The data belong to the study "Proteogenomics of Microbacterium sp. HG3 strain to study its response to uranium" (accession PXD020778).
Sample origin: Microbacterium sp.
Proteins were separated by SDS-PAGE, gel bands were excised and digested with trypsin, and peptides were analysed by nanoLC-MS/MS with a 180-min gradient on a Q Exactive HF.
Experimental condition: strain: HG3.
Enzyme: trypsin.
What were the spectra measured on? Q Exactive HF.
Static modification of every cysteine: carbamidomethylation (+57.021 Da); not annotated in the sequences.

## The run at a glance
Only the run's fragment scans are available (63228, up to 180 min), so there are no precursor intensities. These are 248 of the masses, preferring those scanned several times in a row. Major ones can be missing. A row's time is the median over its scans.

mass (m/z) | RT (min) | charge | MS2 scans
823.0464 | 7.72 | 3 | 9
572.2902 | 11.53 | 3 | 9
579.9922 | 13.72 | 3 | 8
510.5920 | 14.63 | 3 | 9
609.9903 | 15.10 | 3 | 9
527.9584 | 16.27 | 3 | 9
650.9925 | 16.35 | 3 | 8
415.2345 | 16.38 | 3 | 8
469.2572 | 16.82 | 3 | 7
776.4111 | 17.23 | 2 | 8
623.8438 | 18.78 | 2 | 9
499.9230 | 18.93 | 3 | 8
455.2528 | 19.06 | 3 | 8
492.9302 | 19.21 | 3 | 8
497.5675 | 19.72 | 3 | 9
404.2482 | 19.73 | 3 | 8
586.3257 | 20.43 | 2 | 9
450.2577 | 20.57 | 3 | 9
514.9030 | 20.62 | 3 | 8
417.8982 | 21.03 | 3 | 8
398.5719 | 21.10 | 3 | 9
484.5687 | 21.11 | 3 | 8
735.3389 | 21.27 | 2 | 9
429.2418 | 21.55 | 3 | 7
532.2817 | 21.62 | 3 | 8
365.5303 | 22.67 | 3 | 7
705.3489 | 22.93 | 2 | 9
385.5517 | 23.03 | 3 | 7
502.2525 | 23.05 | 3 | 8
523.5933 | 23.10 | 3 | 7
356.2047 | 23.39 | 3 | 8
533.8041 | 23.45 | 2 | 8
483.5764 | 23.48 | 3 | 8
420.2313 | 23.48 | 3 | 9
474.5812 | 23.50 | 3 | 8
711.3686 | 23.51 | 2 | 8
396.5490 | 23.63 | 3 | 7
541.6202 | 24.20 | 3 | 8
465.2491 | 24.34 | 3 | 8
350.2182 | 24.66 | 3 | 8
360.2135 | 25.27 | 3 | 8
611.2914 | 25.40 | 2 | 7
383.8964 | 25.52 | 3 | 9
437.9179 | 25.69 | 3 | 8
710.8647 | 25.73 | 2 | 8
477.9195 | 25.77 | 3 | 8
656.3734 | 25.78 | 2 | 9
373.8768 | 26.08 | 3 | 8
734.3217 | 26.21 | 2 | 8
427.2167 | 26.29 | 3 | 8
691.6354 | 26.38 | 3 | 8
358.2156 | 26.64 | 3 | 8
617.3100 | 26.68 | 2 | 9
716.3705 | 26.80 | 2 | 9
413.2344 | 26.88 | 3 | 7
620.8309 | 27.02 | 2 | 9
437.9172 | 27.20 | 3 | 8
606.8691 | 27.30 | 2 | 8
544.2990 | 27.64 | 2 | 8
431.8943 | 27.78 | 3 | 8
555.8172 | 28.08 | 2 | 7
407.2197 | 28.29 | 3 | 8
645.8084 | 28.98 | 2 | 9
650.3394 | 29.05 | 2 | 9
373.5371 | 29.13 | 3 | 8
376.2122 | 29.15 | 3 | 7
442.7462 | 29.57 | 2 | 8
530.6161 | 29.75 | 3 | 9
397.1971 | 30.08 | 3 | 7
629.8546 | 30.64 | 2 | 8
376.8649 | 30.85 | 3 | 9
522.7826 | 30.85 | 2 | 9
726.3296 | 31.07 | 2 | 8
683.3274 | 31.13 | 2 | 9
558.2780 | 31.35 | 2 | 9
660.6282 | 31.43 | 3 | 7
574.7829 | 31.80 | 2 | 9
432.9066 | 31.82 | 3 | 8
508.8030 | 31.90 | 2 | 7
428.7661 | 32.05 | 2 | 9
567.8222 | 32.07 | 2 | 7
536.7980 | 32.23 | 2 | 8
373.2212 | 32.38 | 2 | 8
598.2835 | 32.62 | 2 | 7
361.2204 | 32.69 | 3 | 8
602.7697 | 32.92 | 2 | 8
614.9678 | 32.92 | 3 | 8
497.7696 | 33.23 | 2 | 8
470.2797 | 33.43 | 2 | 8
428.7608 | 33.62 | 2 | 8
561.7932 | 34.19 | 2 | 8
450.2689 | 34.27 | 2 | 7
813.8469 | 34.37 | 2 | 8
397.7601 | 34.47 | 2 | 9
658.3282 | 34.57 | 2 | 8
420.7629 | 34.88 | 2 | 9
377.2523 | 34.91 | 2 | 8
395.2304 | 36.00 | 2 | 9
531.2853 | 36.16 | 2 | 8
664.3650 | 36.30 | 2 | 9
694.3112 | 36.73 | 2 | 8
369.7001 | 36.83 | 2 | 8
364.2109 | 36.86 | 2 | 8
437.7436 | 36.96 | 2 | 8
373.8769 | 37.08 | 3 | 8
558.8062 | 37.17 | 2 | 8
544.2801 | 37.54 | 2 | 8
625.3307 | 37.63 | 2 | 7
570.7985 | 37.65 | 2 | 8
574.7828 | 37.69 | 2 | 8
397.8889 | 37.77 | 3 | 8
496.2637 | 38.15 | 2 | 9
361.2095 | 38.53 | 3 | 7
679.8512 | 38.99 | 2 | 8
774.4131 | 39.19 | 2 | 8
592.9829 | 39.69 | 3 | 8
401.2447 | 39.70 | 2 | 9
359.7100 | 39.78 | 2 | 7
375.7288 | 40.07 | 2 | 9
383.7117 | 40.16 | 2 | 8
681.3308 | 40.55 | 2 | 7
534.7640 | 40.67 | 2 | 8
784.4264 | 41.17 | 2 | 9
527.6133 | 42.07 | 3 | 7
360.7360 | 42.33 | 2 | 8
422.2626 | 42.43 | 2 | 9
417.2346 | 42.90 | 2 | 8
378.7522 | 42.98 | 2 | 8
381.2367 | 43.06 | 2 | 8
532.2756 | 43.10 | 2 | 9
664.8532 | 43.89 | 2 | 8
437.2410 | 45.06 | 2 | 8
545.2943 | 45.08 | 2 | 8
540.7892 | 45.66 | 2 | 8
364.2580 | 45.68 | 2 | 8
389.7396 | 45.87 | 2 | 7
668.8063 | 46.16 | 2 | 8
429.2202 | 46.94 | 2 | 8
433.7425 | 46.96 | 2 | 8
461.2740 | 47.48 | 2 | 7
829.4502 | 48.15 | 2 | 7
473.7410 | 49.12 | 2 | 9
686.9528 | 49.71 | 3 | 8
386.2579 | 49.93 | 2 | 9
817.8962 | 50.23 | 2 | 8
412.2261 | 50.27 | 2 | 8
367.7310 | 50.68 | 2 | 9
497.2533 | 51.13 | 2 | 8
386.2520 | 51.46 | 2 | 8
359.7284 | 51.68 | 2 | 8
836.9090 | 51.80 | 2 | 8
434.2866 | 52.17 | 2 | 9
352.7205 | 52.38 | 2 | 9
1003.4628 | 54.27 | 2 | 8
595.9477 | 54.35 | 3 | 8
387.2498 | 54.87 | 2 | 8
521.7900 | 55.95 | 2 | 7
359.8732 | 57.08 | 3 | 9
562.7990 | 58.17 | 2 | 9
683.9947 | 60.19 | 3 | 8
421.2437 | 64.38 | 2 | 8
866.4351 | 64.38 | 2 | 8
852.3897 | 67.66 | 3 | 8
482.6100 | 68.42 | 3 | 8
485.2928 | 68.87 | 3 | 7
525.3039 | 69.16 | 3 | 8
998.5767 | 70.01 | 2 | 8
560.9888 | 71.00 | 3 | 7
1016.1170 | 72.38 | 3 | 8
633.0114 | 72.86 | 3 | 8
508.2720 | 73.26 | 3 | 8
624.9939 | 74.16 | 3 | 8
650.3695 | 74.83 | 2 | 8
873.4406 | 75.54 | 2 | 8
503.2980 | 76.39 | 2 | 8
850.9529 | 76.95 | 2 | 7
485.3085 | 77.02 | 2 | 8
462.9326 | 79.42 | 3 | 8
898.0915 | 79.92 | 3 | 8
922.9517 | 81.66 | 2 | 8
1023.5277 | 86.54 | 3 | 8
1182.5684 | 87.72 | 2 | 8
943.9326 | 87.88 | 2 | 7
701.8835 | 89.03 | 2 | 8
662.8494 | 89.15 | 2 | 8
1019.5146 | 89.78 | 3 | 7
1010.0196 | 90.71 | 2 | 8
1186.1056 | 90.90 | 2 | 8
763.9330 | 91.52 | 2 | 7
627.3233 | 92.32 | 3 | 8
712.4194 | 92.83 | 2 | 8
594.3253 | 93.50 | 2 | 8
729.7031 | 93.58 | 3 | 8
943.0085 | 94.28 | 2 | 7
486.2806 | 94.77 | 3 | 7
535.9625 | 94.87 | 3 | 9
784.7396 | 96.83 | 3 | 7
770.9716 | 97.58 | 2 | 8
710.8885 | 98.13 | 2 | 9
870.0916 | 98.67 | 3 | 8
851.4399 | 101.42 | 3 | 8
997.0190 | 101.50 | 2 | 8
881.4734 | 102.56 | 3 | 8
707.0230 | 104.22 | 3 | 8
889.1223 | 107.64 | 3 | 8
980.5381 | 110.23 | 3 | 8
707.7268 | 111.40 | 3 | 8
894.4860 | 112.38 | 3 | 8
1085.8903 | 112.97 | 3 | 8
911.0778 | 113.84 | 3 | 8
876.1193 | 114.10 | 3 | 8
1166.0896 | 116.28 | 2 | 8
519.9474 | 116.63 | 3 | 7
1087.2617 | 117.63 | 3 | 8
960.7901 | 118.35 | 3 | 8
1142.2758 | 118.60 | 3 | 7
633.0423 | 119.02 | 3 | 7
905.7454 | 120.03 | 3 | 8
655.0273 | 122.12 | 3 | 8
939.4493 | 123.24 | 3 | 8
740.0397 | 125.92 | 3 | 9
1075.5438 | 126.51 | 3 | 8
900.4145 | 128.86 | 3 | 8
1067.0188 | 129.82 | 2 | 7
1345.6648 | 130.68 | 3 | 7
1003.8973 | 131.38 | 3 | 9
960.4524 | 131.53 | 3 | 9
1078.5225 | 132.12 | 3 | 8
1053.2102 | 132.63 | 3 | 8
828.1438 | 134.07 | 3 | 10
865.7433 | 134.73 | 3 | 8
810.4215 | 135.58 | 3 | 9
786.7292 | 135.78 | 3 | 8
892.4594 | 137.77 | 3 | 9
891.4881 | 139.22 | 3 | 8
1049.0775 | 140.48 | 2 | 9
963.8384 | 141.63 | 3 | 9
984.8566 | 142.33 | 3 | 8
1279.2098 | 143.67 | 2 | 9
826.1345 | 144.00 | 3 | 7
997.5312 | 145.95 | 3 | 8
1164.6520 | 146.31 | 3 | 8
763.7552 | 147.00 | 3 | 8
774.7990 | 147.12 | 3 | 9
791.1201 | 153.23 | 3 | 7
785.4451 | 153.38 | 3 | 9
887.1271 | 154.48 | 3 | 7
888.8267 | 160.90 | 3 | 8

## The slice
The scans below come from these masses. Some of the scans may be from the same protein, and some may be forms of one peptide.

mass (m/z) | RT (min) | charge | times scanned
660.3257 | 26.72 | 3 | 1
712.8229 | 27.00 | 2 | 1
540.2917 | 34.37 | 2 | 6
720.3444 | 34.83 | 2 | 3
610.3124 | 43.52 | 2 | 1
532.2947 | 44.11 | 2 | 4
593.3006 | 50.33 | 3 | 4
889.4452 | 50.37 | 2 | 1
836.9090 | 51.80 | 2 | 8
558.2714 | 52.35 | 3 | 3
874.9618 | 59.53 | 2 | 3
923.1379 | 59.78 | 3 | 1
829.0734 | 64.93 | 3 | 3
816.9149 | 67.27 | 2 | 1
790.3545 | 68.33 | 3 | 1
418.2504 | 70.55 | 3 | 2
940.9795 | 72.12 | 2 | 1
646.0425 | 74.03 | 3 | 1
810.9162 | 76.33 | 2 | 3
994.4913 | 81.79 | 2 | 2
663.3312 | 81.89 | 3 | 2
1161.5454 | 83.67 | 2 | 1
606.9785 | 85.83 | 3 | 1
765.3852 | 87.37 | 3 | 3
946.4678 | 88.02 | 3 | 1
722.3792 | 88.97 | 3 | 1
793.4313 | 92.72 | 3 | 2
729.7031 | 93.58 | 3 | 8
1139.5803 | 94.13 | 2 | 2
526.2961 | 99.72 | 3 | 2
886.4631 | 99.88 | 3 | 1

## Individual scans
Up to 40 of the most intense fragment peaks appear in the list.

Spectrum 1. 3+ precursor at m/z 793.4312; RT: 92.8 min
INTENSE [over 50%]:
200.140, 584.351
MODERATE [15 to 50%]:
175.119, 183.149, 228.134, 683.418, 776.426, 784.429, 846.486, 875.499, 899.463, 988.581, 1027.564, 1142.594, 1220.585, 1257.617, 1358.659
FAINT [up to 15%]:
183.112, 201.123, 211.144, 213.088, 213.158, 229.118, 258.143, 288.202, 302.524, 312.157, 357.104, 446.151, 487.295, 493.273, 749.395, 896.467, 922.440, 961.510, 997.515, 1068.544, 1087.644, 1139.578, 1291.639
Rank 1: LPDLTHVVIVAGDSDYVPLAQR - 0.99
Fragment annotation: y1 175.119; a2 183.149; internal DL-CO 201.123; b2 211.144; internal PD 213.088; internal VI 213.158; internal VAG 228.134; internal DL 229.118; y4 487.295; y5 584.351; y6 683.418; b7 776.426; y7 846.486; b8 875.499; y8 961.510; b9 988.581; b10 1087.644; y11 1220.585; y12 1291.639

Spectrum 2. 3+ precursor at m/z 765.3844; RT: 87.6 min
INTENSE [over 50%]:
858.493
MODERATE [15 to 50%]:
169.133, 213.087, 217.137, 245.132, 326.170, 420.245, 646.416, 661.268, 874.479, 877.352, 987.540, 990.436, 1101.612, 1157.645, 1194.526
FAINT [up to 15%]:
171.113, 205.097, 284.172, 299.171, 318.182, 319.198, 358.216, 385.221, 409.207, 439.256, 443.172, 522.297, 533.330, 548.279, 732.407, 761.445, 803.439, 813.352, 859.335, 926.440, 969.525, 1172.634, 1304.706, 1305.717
Rank 1: TGHM(ox)FASEIFGIEPDLITTAK - 0.99
Fragment annotation: internal GI 171.113; internal FG 205.097; b4-H2O++ 213.087; internal IFG 318.182; y3 319.198; internal PDL 326.170; y4 420.245; internal PDLI 439.256; b4 443.172; y5 533.330; y6 646.416; y7 761.445; b8-CH4SO 813.352; y8 858.493; b8-H2O 859.335; b8 877.352; b9-CH4SO 926.440; y9-H2O 969.525; y9 987.540; b9 990.436; y11 1157.645; b11 1194.526; y12 1304.706; y12 M+1 1305.717
Likely interfering peptide: LMLANLAAALYTHK [z=2] - b2 245.132; y2 284.172; b3 358.216; y3 385.221; y6 732.407; y7 803.439; y8 874.479; y10 1101.612

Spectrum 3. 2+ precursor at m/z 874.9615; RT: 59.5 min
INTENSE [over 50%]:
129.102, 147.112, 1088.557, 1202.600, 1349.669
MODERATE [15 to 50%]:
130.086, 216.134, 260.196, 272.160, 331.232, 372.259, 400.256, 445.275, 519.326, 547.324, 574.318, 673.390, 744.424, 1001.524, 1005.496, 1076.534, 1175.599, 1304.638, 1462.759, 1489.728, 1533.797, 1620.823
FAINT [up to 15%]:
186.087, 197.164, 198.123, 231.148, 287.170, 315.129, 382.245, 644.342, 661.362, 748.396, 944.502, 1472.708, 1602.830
Rank 1: KSALFNSGAEAVENAIK - 0.99
Fragment annotation: y1-H2O 129.102; y1-NH3 130.086; y1 147.112; internal NA 186.087; b2-H2O 198.123; b2 216.134; y2 260.196; internal SAL 272.160; b3 287.170; internal ENA 315.129; y3 331.232; a4 372.259; b4-H2O 382.245; b4 400.256; y4 445.275; a5 519.326; b5 547.324; y5 574.318; b6-NH3 644.342; b6 661.362; y6 673.390; y7 744.424; b7 748.396; y9 944.502; y10 1001.524; b10 1005.496; b11 1076.534; y11 1088.557; b12 1175.599; y12 1202.600; b13 1304.638; y13 1349.669; y14 1462.759; b15-NH3 1472.708; b15 1489.728; y15 1533.797; y16 1620.823

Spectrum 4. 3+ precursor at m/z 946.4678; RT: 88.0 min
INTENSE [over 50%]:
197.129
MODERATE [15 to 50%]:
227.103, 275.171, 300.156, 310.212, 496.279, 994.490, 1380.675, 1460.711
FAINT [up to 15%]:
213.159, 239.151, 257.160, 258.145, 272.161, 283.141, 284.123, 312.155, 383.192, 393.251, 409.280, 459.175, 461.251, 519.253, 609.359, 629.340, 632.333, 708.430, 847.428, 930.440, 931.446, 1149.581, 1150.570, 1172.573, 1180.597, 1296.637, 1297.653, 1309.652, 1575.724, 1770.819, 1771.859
Rank 1: LGEPVIVDDEPVDYFSYRNPAWQK - 0.90
Fragment annotation: y2-H2O 257.160; y2-NH3 258.145; a3 272.161; y2 275.171; internal NPA 283.141; internal GEP 284.123; b3 300.156; internal PVI 310.212; internal PVD 312.155; internal GEPV 383.192; internal PVIV 409.280; internal VDDE 459.175; y3 461.251; b5 496.279; b6 609.359; y5 629.340; b7 708.430; y9 1149.581

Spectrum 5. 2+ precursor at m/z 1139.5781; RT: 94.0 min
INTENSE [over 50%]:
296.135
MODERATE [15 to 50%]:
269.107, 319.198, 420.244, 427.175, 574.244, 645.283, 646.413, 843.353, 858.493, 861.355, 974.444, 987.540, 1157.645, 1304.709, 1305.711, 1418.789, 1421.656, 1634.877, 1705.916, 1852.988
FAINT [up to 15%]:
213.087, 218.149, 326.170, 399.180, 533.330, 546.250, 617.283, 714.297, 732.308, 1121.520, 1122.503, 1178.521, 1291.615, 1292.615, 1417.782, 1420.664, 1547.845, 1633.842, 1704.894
Against scan 2, this peptide measures about 15.99 Da lighter. The peaks in common include that scan's y3, y4, y5, y6, y8, y9, y11 and y12. Moved by the same mass: scan 2's b4 to 427.175, b8 to 861.355, b9 to 974.444, b11 to 1178.521.
Rank 1: TGHMFASEIFGIEPDLITTAK - 0.99
Fragment annotation: internal PD 213.087; y2 218.149; internal HM 269.107; b3 296.135; y3 319.198; internal PDL 326.170; a4 399.180; y4 420.244; b4 427.175; y5 533.330; a5 546.250; b5 574.244; a6 617.283; b6 645.283; y6 646.413; b7-H2O 714.297; b7 732.308; b8-H2O 843.353; y8 858.493; b8 861.355; b9 974.444; y9 987.540; b10 1121.520; y11 1157.645; b11 1178.521; b12 1291.615; b12 M+1 1292.615; y12 1304.709; y12 M+1 1305.711; y13 1417.782; y13 M+1 1418.789; b13 1420.664; y15 1633.842; y16 1704.894

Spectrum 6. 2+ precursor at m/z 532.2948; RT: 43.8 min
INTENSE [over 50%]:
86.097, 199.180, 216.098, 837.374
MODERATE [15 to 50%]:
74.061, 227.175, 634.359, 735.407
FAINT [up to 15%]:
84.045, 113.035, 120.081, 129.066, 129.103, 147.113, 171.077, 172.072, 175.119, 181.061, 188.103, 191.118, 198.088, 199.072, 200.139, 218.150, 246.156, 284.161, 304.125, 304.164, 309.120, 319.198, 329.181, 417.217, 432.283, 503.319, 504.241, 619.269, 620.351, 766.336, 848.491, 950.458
Rank 1: TNLTMALTAK - 0.99
Fragment annotation: a1 74.061; Imm-L/I 86.097; y1-H2O 129.103; y1 147.113; a2 188.103; b2-H2O 198.088; b2-NH3 199.072; y2-H2O 200.139; b2 216.098; y2 218.150; y3 319.198; b3 329.181; internal LTMA 417.217; y4 432.283; y5 503.319; y6 634.359; y7 735.407; y8 848.491
Likely interfering peptide: IIAFDEEAR [z=2] - y1 175.119; b2 227.175; y2 246.156; y4 504.241; y5 619.269; y6 766.336; y7 837.374; y8 950.458

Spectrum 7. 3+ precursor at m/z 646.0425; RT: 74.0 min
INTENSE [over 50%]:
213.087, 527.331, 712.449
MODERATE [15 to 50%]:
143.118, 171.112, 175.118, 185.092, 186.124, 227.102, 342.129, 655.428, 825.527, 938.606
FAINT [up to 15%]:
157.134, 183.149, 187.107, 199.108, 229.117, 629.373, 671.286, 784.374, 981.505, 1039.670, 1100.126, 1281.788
Rank 1: IPDETVELTLIGKGPVVR - 0.99
Fragment annotation: internal IG-CO 143.118; internal IG 171.112; y1 175.118; a2 183.149; internal PD-CO 185.092; internal GK 186.124; internal PD 213.087; internal VE 229.117; internal PDE 342.129; y5 527.331; y6 655.428; internal PDETVE 671.286; y7 712.449; b7 784.374; y8 825.527; y9 938.606; y10 1039.670; y12 1281.788

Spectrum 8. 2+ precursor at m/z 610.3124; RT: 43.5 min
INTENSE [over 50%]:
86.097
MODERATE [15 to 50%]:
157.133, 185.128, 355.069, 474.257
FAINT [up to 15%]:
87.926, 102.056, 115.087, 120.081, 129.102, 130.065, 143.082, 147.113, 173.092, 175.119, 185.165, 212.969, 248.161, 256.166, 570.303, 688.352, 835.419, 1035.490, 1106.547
Rank 1: IAAEFVDPETK - 0.99
Fragment annotation: Imm-L/I 86.097; Imm-E 102.056; internal AA-CO 115.087; Imm-F 120.081; y1-H2O 129.102; internal AA 143.082; y1 147.113; a2 157.133; b2 185.128; y2 248.161; b3 256.166; y4 474.257; y6 688.352; y7 835.419; y10 1106.547

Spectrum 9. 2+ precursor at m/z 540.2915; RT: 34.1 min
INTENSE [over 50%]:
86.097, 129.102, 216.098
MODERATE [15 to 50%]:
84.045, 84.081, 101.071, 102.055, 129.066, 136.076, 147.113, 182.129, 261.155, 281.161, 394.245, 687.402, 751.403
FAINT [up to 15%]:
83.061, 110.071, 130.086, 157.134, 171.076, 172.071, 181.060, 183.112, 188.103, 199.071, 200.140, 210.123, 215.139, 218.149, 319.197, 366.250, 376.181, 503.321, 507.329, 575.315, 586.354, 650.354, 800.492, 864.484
Relative to scan 6, this peptide measures about 15.99 Da heavier. Shared peaks include that scan's b2, y1, y2, y3 and y5. Shifted by that mass: that scan's y6 to 650.354, y7 to 751.403, y8 to 864.484.
Rank 1: TNLTM(ox)ALTAK - 0.99
Fragment annotation: Imm-K-NH3 84.081; Imm-L/I 86.097; y1-H2O 129.102; y1-NH3 130.086; y1 147.113; a2 188.103; b2-NH3 199.071; y2-H2O 200.140; b2 216.098; y2 218.149; y3 319.197; y5 503.321; y6-CH4SO 586.354; y6 650.354; y7-CH4SO 687.402; y7 751.403; y8-CH4SO 800.492; y8 864.484

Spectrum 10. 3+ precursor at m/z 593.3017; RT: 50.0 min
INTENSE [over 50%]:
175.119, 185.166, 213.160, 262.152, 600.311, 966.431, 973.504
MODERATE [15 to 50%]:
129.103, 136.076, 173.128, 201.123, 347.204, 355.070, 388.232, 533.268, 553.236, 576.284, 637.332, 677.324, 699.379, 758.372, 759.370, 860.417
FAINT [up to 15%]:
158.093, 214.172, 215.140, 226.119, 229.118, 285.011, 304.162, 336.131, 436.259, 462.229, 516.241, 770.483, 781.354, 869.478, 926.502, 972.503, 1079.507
Rank 1: HADGTAIDAGGLVPDVNR - 0.99
Fragment annotation: y1-NH3 158.093; y1 175.119; y3 388.232; b6 553.236; y5 600.311; y6 699.379; b8 781.354; y8 869.478; y9 926.502; b11 966.431; b12 1079.507

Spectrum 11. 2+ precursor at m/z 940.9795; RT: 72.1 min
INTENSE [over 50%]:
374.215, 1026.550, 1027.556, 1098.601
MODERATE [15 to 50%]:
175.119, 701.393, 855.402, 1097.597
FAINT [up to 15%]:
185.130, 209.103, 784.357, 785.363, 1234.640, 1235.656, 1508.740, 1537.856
Rank 1: LAEEGFHAPLDLVDGAAR - 0.90
Fragment annotation: y1 175.119; b2 185.130; internal HA 209.103; y4 374.215; y7 701.393; b7 784.357; b8 855.402; y10 1026.550; y10 M+1 1027.556; y11 1097.597; y12 1234.640

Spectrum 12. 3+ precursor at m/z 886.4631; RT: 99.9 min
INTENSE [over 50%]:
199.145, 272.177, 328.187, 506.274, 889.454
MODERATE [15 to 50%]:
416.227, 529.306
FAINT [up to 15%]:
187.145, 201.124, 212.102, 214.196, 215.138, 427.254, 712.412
Rank 1: VVEVPPLQYLTIDGAGDPNTAPAYR at M+1 - 0.60
Fragment annotation: internal LT-CO 187.145; b2 199.145; internal PN 212.102; internal LT 215.138; b3 328.187; b4 427.254; y4 506.274; y8 889.454

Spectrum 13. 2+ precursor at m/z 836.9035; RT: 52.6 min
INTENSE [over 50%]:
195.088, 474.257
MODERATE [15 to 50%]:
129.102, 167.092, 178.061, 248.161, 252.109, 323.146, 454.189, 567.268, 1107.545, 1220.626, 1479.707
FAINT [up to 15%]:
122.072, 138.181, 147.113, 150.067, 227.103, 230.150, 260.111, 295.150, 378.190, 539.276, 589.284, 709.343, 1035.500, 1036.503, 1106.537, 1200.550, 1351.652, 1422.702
Relative to scan 8, this peptide measures about 453.18 Da heavier. Shared peaks include scan 8's y1, y2, y4 and y10. Shifted by that mass: scan 8's b3 to 709.343 (b8 here).
Rank 1: GHGAMIAAEFVDPETK - 0.99
Fragment annotation: y1-H2O 129.102; y1 147.113; a2 167.092; b2 195.088; internal PE 227.103; y2-H2O 230.150; y2 248.161; b3 252.109; a4 295.150; b4 323.146; b5 454.189; y4 474.257; a6 539.276; b6 567.268; y5 589.284; b8 709.343; y9 1035.500; y10 1106.537

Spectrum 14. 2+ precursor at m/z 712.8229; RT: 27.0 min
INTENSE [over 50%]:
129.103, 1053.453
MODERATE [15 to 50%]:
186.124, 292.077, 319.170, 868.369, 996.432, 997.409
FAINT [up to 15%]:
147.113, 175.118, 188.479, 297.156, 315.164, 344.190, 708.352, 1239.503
Rank 1: GKELEDMTENMK - 0.90
Fragment annotation: y1-H2O 129.103; y1 147.113; b2 186.124; b3-H2O 297.156; b3 315.164; y7 868.369; y8 997.409; y10 1239.503

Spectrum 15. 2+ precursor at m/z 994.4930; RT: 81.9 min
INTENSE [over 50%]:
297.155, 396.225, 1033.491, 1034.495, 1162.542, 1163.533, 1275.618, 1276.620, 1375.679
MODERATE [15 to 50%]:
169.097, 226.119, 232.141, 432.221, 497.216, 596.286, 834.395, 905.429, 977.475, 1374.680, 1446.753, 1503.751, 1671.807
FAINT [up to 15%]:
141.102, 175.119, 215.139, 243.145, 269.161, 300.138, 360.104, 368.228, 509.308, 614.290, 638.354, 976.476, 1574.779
Rank 1: VSMPAGAVLEGAASSIDAEGR - 0.99
Fragment annotation: b2-H2O 169.097; y1 175.119; internal PAG 226.119; y2 232.141; internal PAGA 297.155; b3-H2O 300.138; internal PAGAV 396.225; y4 432.221; internal PAGAVL 509.308; b7-H2O 596.286; b7 614.290; y8 834.395; y9 905.429; y10 976.476; y11 1033.491; y11 M+1 1034.495; y12 1162.542; y13 1275.618; y14 1374.680

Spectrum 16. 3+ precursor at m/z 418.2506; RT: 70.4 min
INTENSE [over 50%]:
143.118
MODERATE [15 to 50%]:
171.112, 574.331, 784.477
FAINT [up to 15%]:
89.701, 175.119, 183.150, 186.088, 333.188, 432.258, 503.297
Rank 1: GIAGGLPLAAVTGR - 0.99
Fragment annotation: a2 143.118; b2 171.112; y1 175.119; internal AGG 186.088; y3 333.188; y4 432.258; y5 503.297; y6 574.331; y8 784.477

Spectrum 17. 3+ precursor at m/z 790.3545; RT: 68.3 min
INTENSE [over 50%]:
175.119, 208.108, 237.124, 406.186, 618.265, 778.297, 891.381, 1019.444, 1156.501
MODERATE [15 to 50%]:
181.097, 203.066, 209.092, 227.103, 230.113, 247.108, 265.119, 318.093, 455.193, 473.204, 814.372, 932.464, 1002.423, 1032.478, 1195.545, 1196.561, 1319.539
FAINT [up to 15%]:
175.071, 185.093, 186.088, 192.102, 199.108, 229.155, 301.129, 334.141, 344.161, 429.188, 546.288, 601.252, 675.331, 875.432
Rank 1: QPYTQVDAFYHQLCPDCAR - 0.90
Fragment annotation: y1 175.119; b2-H2O 208.108; b2-NH3 209.092; internal TQ 230.113; internal YT-CO 237.124; internal YT-H2O 247.108; internal YT 265.119; y5-NH3++ 301.129; internal DAF 334.141; y3 406.186; internal YHQ 429.188; b4-NH3 473.204; b5-NH3 601.252; y5 618.265; y6 778.297; b7-H2O 814.372; y7 891.381; y8-NH3 1002.423; y8 1019.444; b9-H2O 1032.478; y9 1156.501; b10-H2O 1195.545
Likely interfering peptide: SDDPEYPRVDTYGSLEELER [z=3] - b2 203.066; b3 318.093; y4 546.288; y5 675.331; y8 932.464

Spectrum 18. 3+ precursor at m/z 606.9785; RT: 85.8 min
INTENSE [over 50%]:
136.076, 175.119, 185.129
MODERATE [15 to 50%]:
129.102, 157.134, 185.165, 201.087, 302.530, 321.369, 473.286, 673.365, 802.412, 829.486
Rank 1: ALAELDAAYVEAEAAGVR - 0.90
Fragment annotation: Imm-Y 136.076; a2 157.134; y1 175.119; b2 185.129; internal AE 201.087; y5 473.286; y7 673.365; y8 802.412

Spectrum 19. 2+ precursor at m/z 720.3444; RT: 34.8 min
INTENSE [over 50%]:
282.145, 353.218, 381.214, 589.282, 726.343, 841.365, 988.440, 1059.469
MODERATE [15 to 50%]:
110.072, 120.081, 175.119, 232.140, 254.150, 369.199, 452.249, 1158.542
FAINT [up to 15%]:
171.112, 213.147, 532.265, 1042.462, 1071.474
Rank 1: (pyro)-QAVVAFDHGYHGR - 0.99
Fragment annotation: Imm-H 110.072; Imm-F 120.081; internal AV 171.112; y1 175.119; y2 232.140; a3 254.150; b3 282.145; a4 353.218; y3 369.199; b4 381.214; b5 452.249; y4 532.265; y5 589.282; y6 726.343; y7 841.365; y8 988.440; y9 1059.469; b10 1071.474; y10 1158.542

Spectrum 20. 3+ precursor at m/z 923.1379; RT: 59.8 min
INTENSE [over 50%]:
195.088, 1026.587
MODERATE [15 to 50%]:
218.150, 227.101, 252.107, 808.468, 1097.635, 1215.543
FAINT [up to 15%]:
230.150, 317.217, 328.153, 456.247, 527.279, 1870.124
Rank 1: GHGAM(ox)IAAEFVDPETKAPNAALTAAVAK - 0.90
Fragment annotation: b2 195.088; y2 218.150; internal PE 227.101; y5++ 230.150; b3 252.107; y3 317.217; internal PETK 456.247; internal PETKA 527.279; y11 1026.587; y12 1097.635; b12 1215.543

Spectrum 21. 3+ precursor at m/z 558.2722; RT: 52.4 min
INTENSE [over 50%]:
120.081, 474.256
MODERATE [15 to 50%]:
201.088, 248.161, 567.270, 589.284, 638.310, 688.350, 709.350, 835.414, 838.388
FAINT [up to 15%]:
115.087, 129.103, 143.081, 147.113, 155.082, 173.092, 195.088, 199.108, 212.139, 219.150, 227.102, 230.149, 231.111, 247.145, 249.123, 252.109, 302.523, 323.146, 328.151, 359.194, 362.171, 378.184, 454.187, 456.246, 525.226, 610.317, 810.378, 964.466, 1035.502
Same neutral mass as scan 13, in a different charge state and at about the same time. Shared peaks include scan 13's b5, b6, b8, y1, y2, y4, y5 and y9.
Rank 1: GHGAMIAAEFVDPETK - 0.99
Fragment annotation: internal AA-CO 115.087; Imm-F 120.081; y1-H2O 129.103; internal AA 143.081; y1 147.113; internal AE-CO 173.092; b2 195.088; internal PE-CO 199.108; internal AE 201.088; internal FV-CO 219.150; internal PE 227.102; y2-H2O 230.149; internal FV 247.145; y2 248.161; b3 252.109; b4 323.146; internal PET 328.151; y3-H2O 359.194; internal FVD 362.171; b5 454.187; y4-H2O 456.246; y4 474.256; b6 567.270; y5 589.284; y11++ 610.317; b7 638.310; y6 688.350; b8 709.350; y7 835.414; b9 838.388; y8 964.466; y9 1035.502

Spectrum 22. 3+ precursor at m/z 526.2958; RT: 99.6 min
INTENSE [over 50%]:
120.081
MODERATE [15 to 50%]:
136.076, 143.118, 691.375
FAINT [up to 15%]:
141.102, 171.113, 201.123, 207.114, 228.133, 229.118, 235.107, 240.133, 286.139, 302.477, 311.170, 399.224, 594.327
Rank 1: AVDLVQLFPAAAYAK - 0.90
Fragment annotation: Imm-F 120.081; Imm-Y 136.076; a2 143.118; b2 171.113; y2-NH3 201.123; internal AY-CO 207.114; internal VQ 228.133; internal DL 229.118; internal AY 235.107; internal PAA 240.133; b3 286.139; internal PAAA 311.170; b4 399.224; y6 594.327; y7 691.375

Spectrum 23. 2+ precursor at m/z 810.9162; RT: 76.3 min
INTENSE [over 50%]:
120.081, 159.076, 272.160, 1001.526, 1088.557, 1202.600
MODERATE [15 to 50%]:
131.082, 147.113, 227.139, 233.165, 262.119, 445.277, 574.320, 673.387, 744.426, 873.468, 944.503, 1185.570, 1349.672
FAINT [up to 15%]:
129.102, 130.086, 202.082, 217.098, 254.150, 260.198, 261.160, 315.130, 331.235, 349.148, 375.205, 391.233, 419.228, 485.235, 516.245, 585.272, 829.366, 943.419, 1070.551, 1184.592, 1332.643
Against scan 3, the neutral mass is about 128.09 Da lighter. The peaks in common include that scan's y5, y6, y7, y9, y10, y11, y12 and y13. Moved by the same mass: that scan's b3 to 159.076 (b2 here), b4 to 272.160 (b3 here), b5 to 419.228 (b4 here).
Rank 1: SALFNSGAEAVENAIK - 0.99
Fragment annotation: Imm-F 120.081; y1-H2O 129.102; y1-NH3 130.086; a2 131.082; y1 147.113; b2 159.076; internal NS 202.082; internal LF-CO 233.165; b3-H2O 254.150; y2 260.198; internal LF 261.160; internal FN 262.119; b3 272.160; internal ENA 315.130; y3 331.235; internal FNS 349.148; internal LFN 375.205; a4 391.233; b4 419.228; y4 445.277; b5-NH3 516.245; y5 574.320; y6 673.387; y7 744.426; y8 873.468; y9 944.503; y10 1001.526; y11-H2O 1070.551; y11 1088.557; y12-H2O 1184.592; y12-NH3 1185.570; y12 1202.600; y13-NH3 1332.643; y13 1349.672

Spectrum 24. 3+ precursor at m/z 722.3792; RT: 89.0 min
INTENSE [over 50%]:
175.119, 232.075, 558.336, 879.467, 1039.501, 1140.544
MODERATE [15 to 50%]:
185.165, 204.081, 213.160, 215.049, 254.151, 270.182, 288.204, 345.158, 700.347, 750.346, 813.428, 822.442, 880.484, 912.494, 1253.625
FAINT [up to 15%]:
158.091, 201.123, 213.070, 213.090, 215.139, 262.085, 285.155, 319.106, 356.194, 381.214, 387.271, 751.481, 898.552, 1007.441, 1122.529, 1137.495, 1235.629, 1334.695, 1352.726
Rank 1: ACIAQGVIVLTCGTYGNVIR - 0.99
Fragment annotation: y1-NH3 158.091; y1 175.119; internal VI-CO 185.165; a2 204.081; internal VI 213.160; internal LT 215.139; b2 232.075; internal TC 262.085; internal GVI 270.182; internal QGV 285.155; y2 288.204; internal TCG 319.106; b3 345.158; internal AQGV 356.194; y3 387.271; y5 558.336; b7 700.347; b8 813.428; y7 822.442; y8 879.467; b9 912.494; y9 1039.501; y10-H2O 1122.529; y10 1140.544; y11-H2O 1235.629; y11 1253.625; y12-H2O 1334.695

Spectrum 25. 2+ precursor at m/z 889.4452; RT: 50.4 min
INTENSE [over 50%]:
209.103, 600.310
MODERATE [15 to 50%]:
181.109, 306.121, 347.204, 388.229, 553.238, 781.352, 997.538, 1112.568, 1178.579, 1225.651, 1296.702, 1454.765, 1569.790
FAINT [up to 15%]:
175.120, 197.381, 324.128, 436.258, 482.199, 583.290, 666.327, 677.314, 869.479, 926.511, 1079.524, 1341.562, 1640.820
The same neutral mass as scan 10, in a different charge state and at about the same time. Shared peaks include scan 10's b6, b8, b12, y1, y3, y5, y8 and y9.
Rank 1: HADGTAIDAGGLVPDVNR - 0.99
Fragment annotation: y1 175.120; a2 181.109; b2 209.103; b3-H2O 306.121; b3 324.128; y3 388.229; b5 482.199; b6 553.238; y5-NH3 583.290; y5 600.310; b7 666.327; b8 781.352; y8 869.479; y9 926.511; y10 997.538; b12 1079.524; y11 1112.568; b13 1178.579; y12 1225.651; y13 1296.702; y15 1454.765; y16 1569.790; y17 1640.820

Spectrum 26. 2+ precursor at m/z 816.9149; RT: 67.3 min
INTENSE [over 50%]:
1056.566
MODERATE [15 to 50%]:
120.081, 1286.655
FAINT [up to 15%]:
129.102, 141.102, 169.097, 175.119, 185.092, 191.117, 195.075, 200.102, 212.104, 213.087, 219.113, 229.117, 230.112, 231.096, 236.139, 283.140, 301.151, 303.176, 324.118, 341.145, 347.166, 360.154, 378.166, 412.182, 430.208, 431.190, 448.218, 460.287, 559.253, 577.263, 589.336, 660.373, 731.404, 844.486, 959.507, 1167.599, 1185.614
Rank 1: FAQTEPDLAAELATR - 0.99
Fragment annotation: Imm-F 120.081; y1 175.119; internal PD-CO 185.092; a2 191.117; internal AQ 200.102; internal QT-H2O 212.104; internal PD 213.087; b2 219.113; internal DL 229.117; internal QT 230.112; internal TE 231.096; internal AQT-H2O 283.140; internal AQT 301.151; b3 347.166; b4-H2O 430.208; b4-NH3 431.190; b4 448.218; y4 460.287; b5-H2O 559.253; b5 577.263; y5 589.336; y6 660.373; y7 731.404; y8 844.486; y9 959.507; y10 1056.566; y11-H2O 1167.599; y11 1185.614; y12 1286.655

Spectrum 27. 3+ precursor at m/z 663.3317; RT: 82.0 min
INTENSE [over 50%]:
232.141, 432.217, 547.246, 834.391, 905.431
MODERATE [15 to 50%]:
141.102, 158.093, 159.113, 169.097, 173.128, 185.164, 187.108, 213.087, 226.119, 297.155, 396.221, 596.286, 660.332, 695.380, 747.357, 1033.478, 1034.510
Same neutral mass as scan 15, in a different charge state and at about the same time. The peaks in common include that scan's y2, y4, y8, y9 and y11.
Rank 1: VSMPAGAVLEGAASSIDAEGR - 0.90
Fragment annotation: y1-NH3 158.093; a2 159.113; b2-H2O 169.097; b2 187.108; internal PAG 226.119; y2 232.141; internal PAGA 297.155; internal PAGAV 396.221; y4 432.217; y5 547.246; b7-H2O 596.286; y6 660.332; y7 747.357; y8 834.391; y9 905.431; y11 1033.478

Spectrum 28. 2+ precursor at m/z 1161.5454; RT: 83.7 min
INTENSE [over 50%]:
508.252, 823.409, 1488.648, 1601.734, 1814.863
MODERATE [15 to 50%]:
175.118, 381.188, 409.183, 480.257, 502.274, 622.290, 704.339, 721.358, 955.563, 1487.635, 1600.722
Rank 1: GVDHVNVIYEAGEDGPEAFFR at M+1 - 0.90
Fragment annotation: y1 175.118; a4 381.188; b4 409.183; a5 480.257; b5 508.252; b6 622.290; b7-NH3 704.339; b7 721.358; y7 823.409; y13 1487.635; y13 M+1 1488.648; y14 1600.722; y14 M+1 1601.734

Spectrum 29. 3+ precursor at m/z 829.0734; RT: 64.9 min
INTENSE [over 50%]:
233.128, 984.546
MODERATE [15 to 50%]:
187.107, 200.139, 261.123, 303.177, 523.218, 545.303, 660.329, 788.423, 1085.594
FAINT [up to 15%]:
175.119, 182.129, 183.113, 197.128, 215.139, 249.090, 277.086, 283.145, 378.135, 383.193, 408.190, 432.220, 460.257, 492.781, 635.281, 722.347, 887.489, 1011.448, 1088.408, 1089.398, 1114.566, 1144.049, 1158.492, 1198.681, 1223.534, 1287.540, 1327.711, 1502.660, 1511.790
Rank 1: KAPYFDGMTM(ox)ELTPVKDIEGAR - 0.65; KAPYFDGM(ox)TMELTPVKDIEGAR - 0.30
Fragment annotation for the leading candidate: y1 175.119; b2-H2O 182.129; b2-NH3 183.113; internal PV 197.128; b2 200.139; internal LT 215.139; internal PY-CO 233.128; internal TM(ox) 249.090; internal PY 261.123; internal M(ox)E 277.086; y3 303.177; internal TM(ox)E 378.135; internal PYF 408.190; y4 432.220; b4 460.257; y9++ 492.781; internal PYFD 523.218; y5 545.303; y6 660.329; b6 722.347; y7 788.423; y8 887.489; y9 984.546; b9 1011.448; y10 1085.594; b10 1158.492; y11 1198.681; b11-CH4SO 1223.534; b11 1287.540; y12 1327.711

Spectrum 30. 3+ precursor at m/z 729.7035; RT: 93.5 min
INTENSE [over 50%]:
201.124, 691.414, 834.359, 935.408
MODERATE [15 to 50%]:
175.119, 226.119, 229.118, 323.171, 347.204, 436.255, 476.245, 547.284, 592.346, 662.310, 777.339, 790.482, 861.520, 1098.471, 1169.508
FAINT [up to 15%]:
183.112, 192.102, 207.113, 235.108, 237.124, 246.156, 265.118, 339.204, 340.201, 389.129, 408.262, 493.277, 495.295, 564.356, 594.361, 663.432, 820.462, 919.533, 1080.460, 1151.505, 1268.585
Rank 1: DLPPQIGVVVAYTGDDAETAR - 0.98
Fragment annotation: y1 175.119; a2 201.124; internal AY-CO 207.113; internal PQ 226.119; b2 229.118; internal AY 235.108; internal YT-CO 237.124; y2 246.156; internal YT 265.118; internal PPQ 323.171; internal PQI 339.204; y3 347.204; internal TGDD 389.129; internal LPPQ 436.255; y4 476.245; internal PPQIG 493.277; internal PQIGV 495.295; y5 547.284; internal PPQIGV 592.346; internal PQIGVV 594.361; y6 662.310; y7 777.339; b8 820.462; y8 834.359; b9 919.533; y9 935.408; y10-H2O 1080.460; y10 1098.471; y11-H2O 1151.505; y11 1169.508; y12 1268.585

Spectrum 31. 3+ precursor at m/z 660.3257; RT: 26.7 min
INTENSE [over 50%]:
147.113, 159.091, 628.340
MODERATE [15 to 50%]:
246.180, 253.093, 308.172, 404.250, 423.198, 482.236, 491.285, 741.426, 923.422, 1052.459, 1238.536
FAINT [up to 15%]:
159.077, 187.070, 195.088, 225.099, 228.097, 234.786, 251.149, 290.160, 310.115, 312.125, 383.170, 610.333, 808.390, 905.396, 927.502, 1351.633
Rank 1: LGHDKADADEWLHSSAVK - 0.99
Fragment annotation: y1 147.113; internal SA 159.077; Imm-W 159.091; internal AD 187.070; internal GH 195.088; internal HS 225.099; y2 246.180; internal LH 251.149; internal HD 253.093; b3-H2O 290.160; b3 308.172; internal GHD 310.115; internal HSSA 383.170; y4 404.250; b4 423.198; y5 491.285; y6-H2O 610.333; y6 628.340; y7 741.426; b8 808.390; b9-H2O 905.396; b9 923.422; y8 927.502; b10 1052.459; b11 1238.536; b12 1351.633

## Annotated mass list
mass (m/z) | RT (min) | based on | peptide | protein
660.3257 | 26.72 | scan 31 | LGHDKADADEWLHSSAVK | NYN domain-containing protein (A0ACD4B345)
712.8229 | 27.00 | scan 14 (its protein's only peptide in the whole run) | GKELEDMTENMK | Sugar porter family MFS transporter (A0ACD4B5Z5) (rests on one peptide)
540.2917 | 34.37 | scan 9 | TNLTM(ox)ALTAK | gabT
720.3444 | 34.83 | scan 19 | (pyro)-QAVVAFDHGYHGR | gabT
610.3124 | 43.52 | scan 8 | IAAEFVDPETK | gabT
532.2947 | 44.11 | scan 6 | TNLTMALTAK | gabT
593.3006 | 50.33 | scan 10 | HADGTAIDAGGLVPDVNR | SDR family NAD(P)-dependent oxidoreductase (A0AAD3X088)
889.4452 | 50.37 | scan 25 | HADGTAIDAGGLVPDVNR | SDR family NAD(P)-dependent oxidoreductase (A0AAD3X088)
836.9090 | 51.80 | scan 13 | GHGAMIAAEFVDPETK | gabT
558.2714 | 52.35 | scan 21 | GHGAMIAAEFVDPETK | gabT
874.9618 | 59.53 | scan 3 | KSALFNSGAEAVENAIK | gabT
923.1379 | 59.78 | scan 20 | GHGAM(ox)IAAEFVDPETKAPNAALTAAVAK | gabT
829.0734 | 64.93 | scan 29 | KAPYFDGMTM(ox)ELTPVKDIEGAR (site uncertain) | -
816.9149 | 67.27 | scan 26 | FAQTEPDLAAELATR | -
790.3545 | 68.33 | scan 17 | QPYTQVDAFYHQLCPDCAR | SDR family NAD(P)-dependent oxidoreductase (A0AAD3X088)
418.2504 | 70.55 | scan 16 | GIAGGLPLAAVTGR | gabT
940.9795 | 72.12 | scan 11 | LAEEGFHAPLDLVDGAAR | SDR family NAD(P)-dependent oxidoreductase (A0AAD3X088)
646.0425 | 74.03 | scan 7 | IPDETVELTLIGKGPVVR | -
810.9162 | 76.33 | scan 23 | SALFNSGAEAVENAIK | gabT
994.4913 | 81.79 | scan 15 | VSMPAGAVLEGAASSIDAEGR | -
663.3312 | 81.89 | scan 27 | VSMPAGAVLEGAASSIDAEGR | -
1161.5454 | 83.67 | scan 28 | GVDHVNVIYEAGEDGPEAFFR at M+1 | -
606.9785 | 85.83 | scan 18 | ALAELDAAYVEAEAAGVR | -
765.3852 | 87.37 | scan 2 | TGHM(ox)FASEIFGIEPDLITTAK | gabT
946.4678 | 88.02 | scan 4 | LGEPVIVDDEPVDYFSYRNPAWQK | -
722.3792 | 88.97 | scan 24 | ACIAQGVIVLTCGTYGNVIR | gabT
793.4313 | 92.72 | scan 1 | LPDLTHVVIVAGDSDYVPLAQR | NYN domain-containing protein (A0ACD4B345)
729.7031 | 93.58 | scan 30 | DLPPQIGVVVAYTGDDAETAR | -
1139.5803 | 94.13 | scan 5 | TGHMFASEIFGIEPDLITTAK | gabT
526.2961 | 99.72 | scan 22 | AVDLVQLFPAAAYAK | NYN domain-containing protein (A0ACD4B345)
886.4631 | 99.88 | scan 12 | VVEVPPLQYLTIDGAGDPNTAPAYR at M+1 (uncertain) | -

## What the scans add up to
- Scans 1, 22 and 31: 3 peptides of NYN domain-containing protein (NMQ05_12835, A0ACD4B345, Microbacterium maritypicum). These scans cover residues 97-111, 129-150 and 266-283 of its 332 residues.
- Scans 2, 3, 5, 6, 8, 9, 13, 16, 19, 20, 21, 23 and 24: 10 peptides of 4-aminobutyrate--2-oxoglutarate transaminase (gabT, A0ACD4B3L7, Microbacterium maritypicum). These scans cover residues 133-149, 158-180, 278-312 and 380-427 of its 454 residues.
- Scans 10, 11, 17 and 25: 3 peptides of SDR family NAD(P)-dependent oxidoreductase (F6W70_11060, A0AAD3X088, Microbacterium maritypicum). These scans cover residues 119-137, 329-346 and 462-479 of its 506 residues.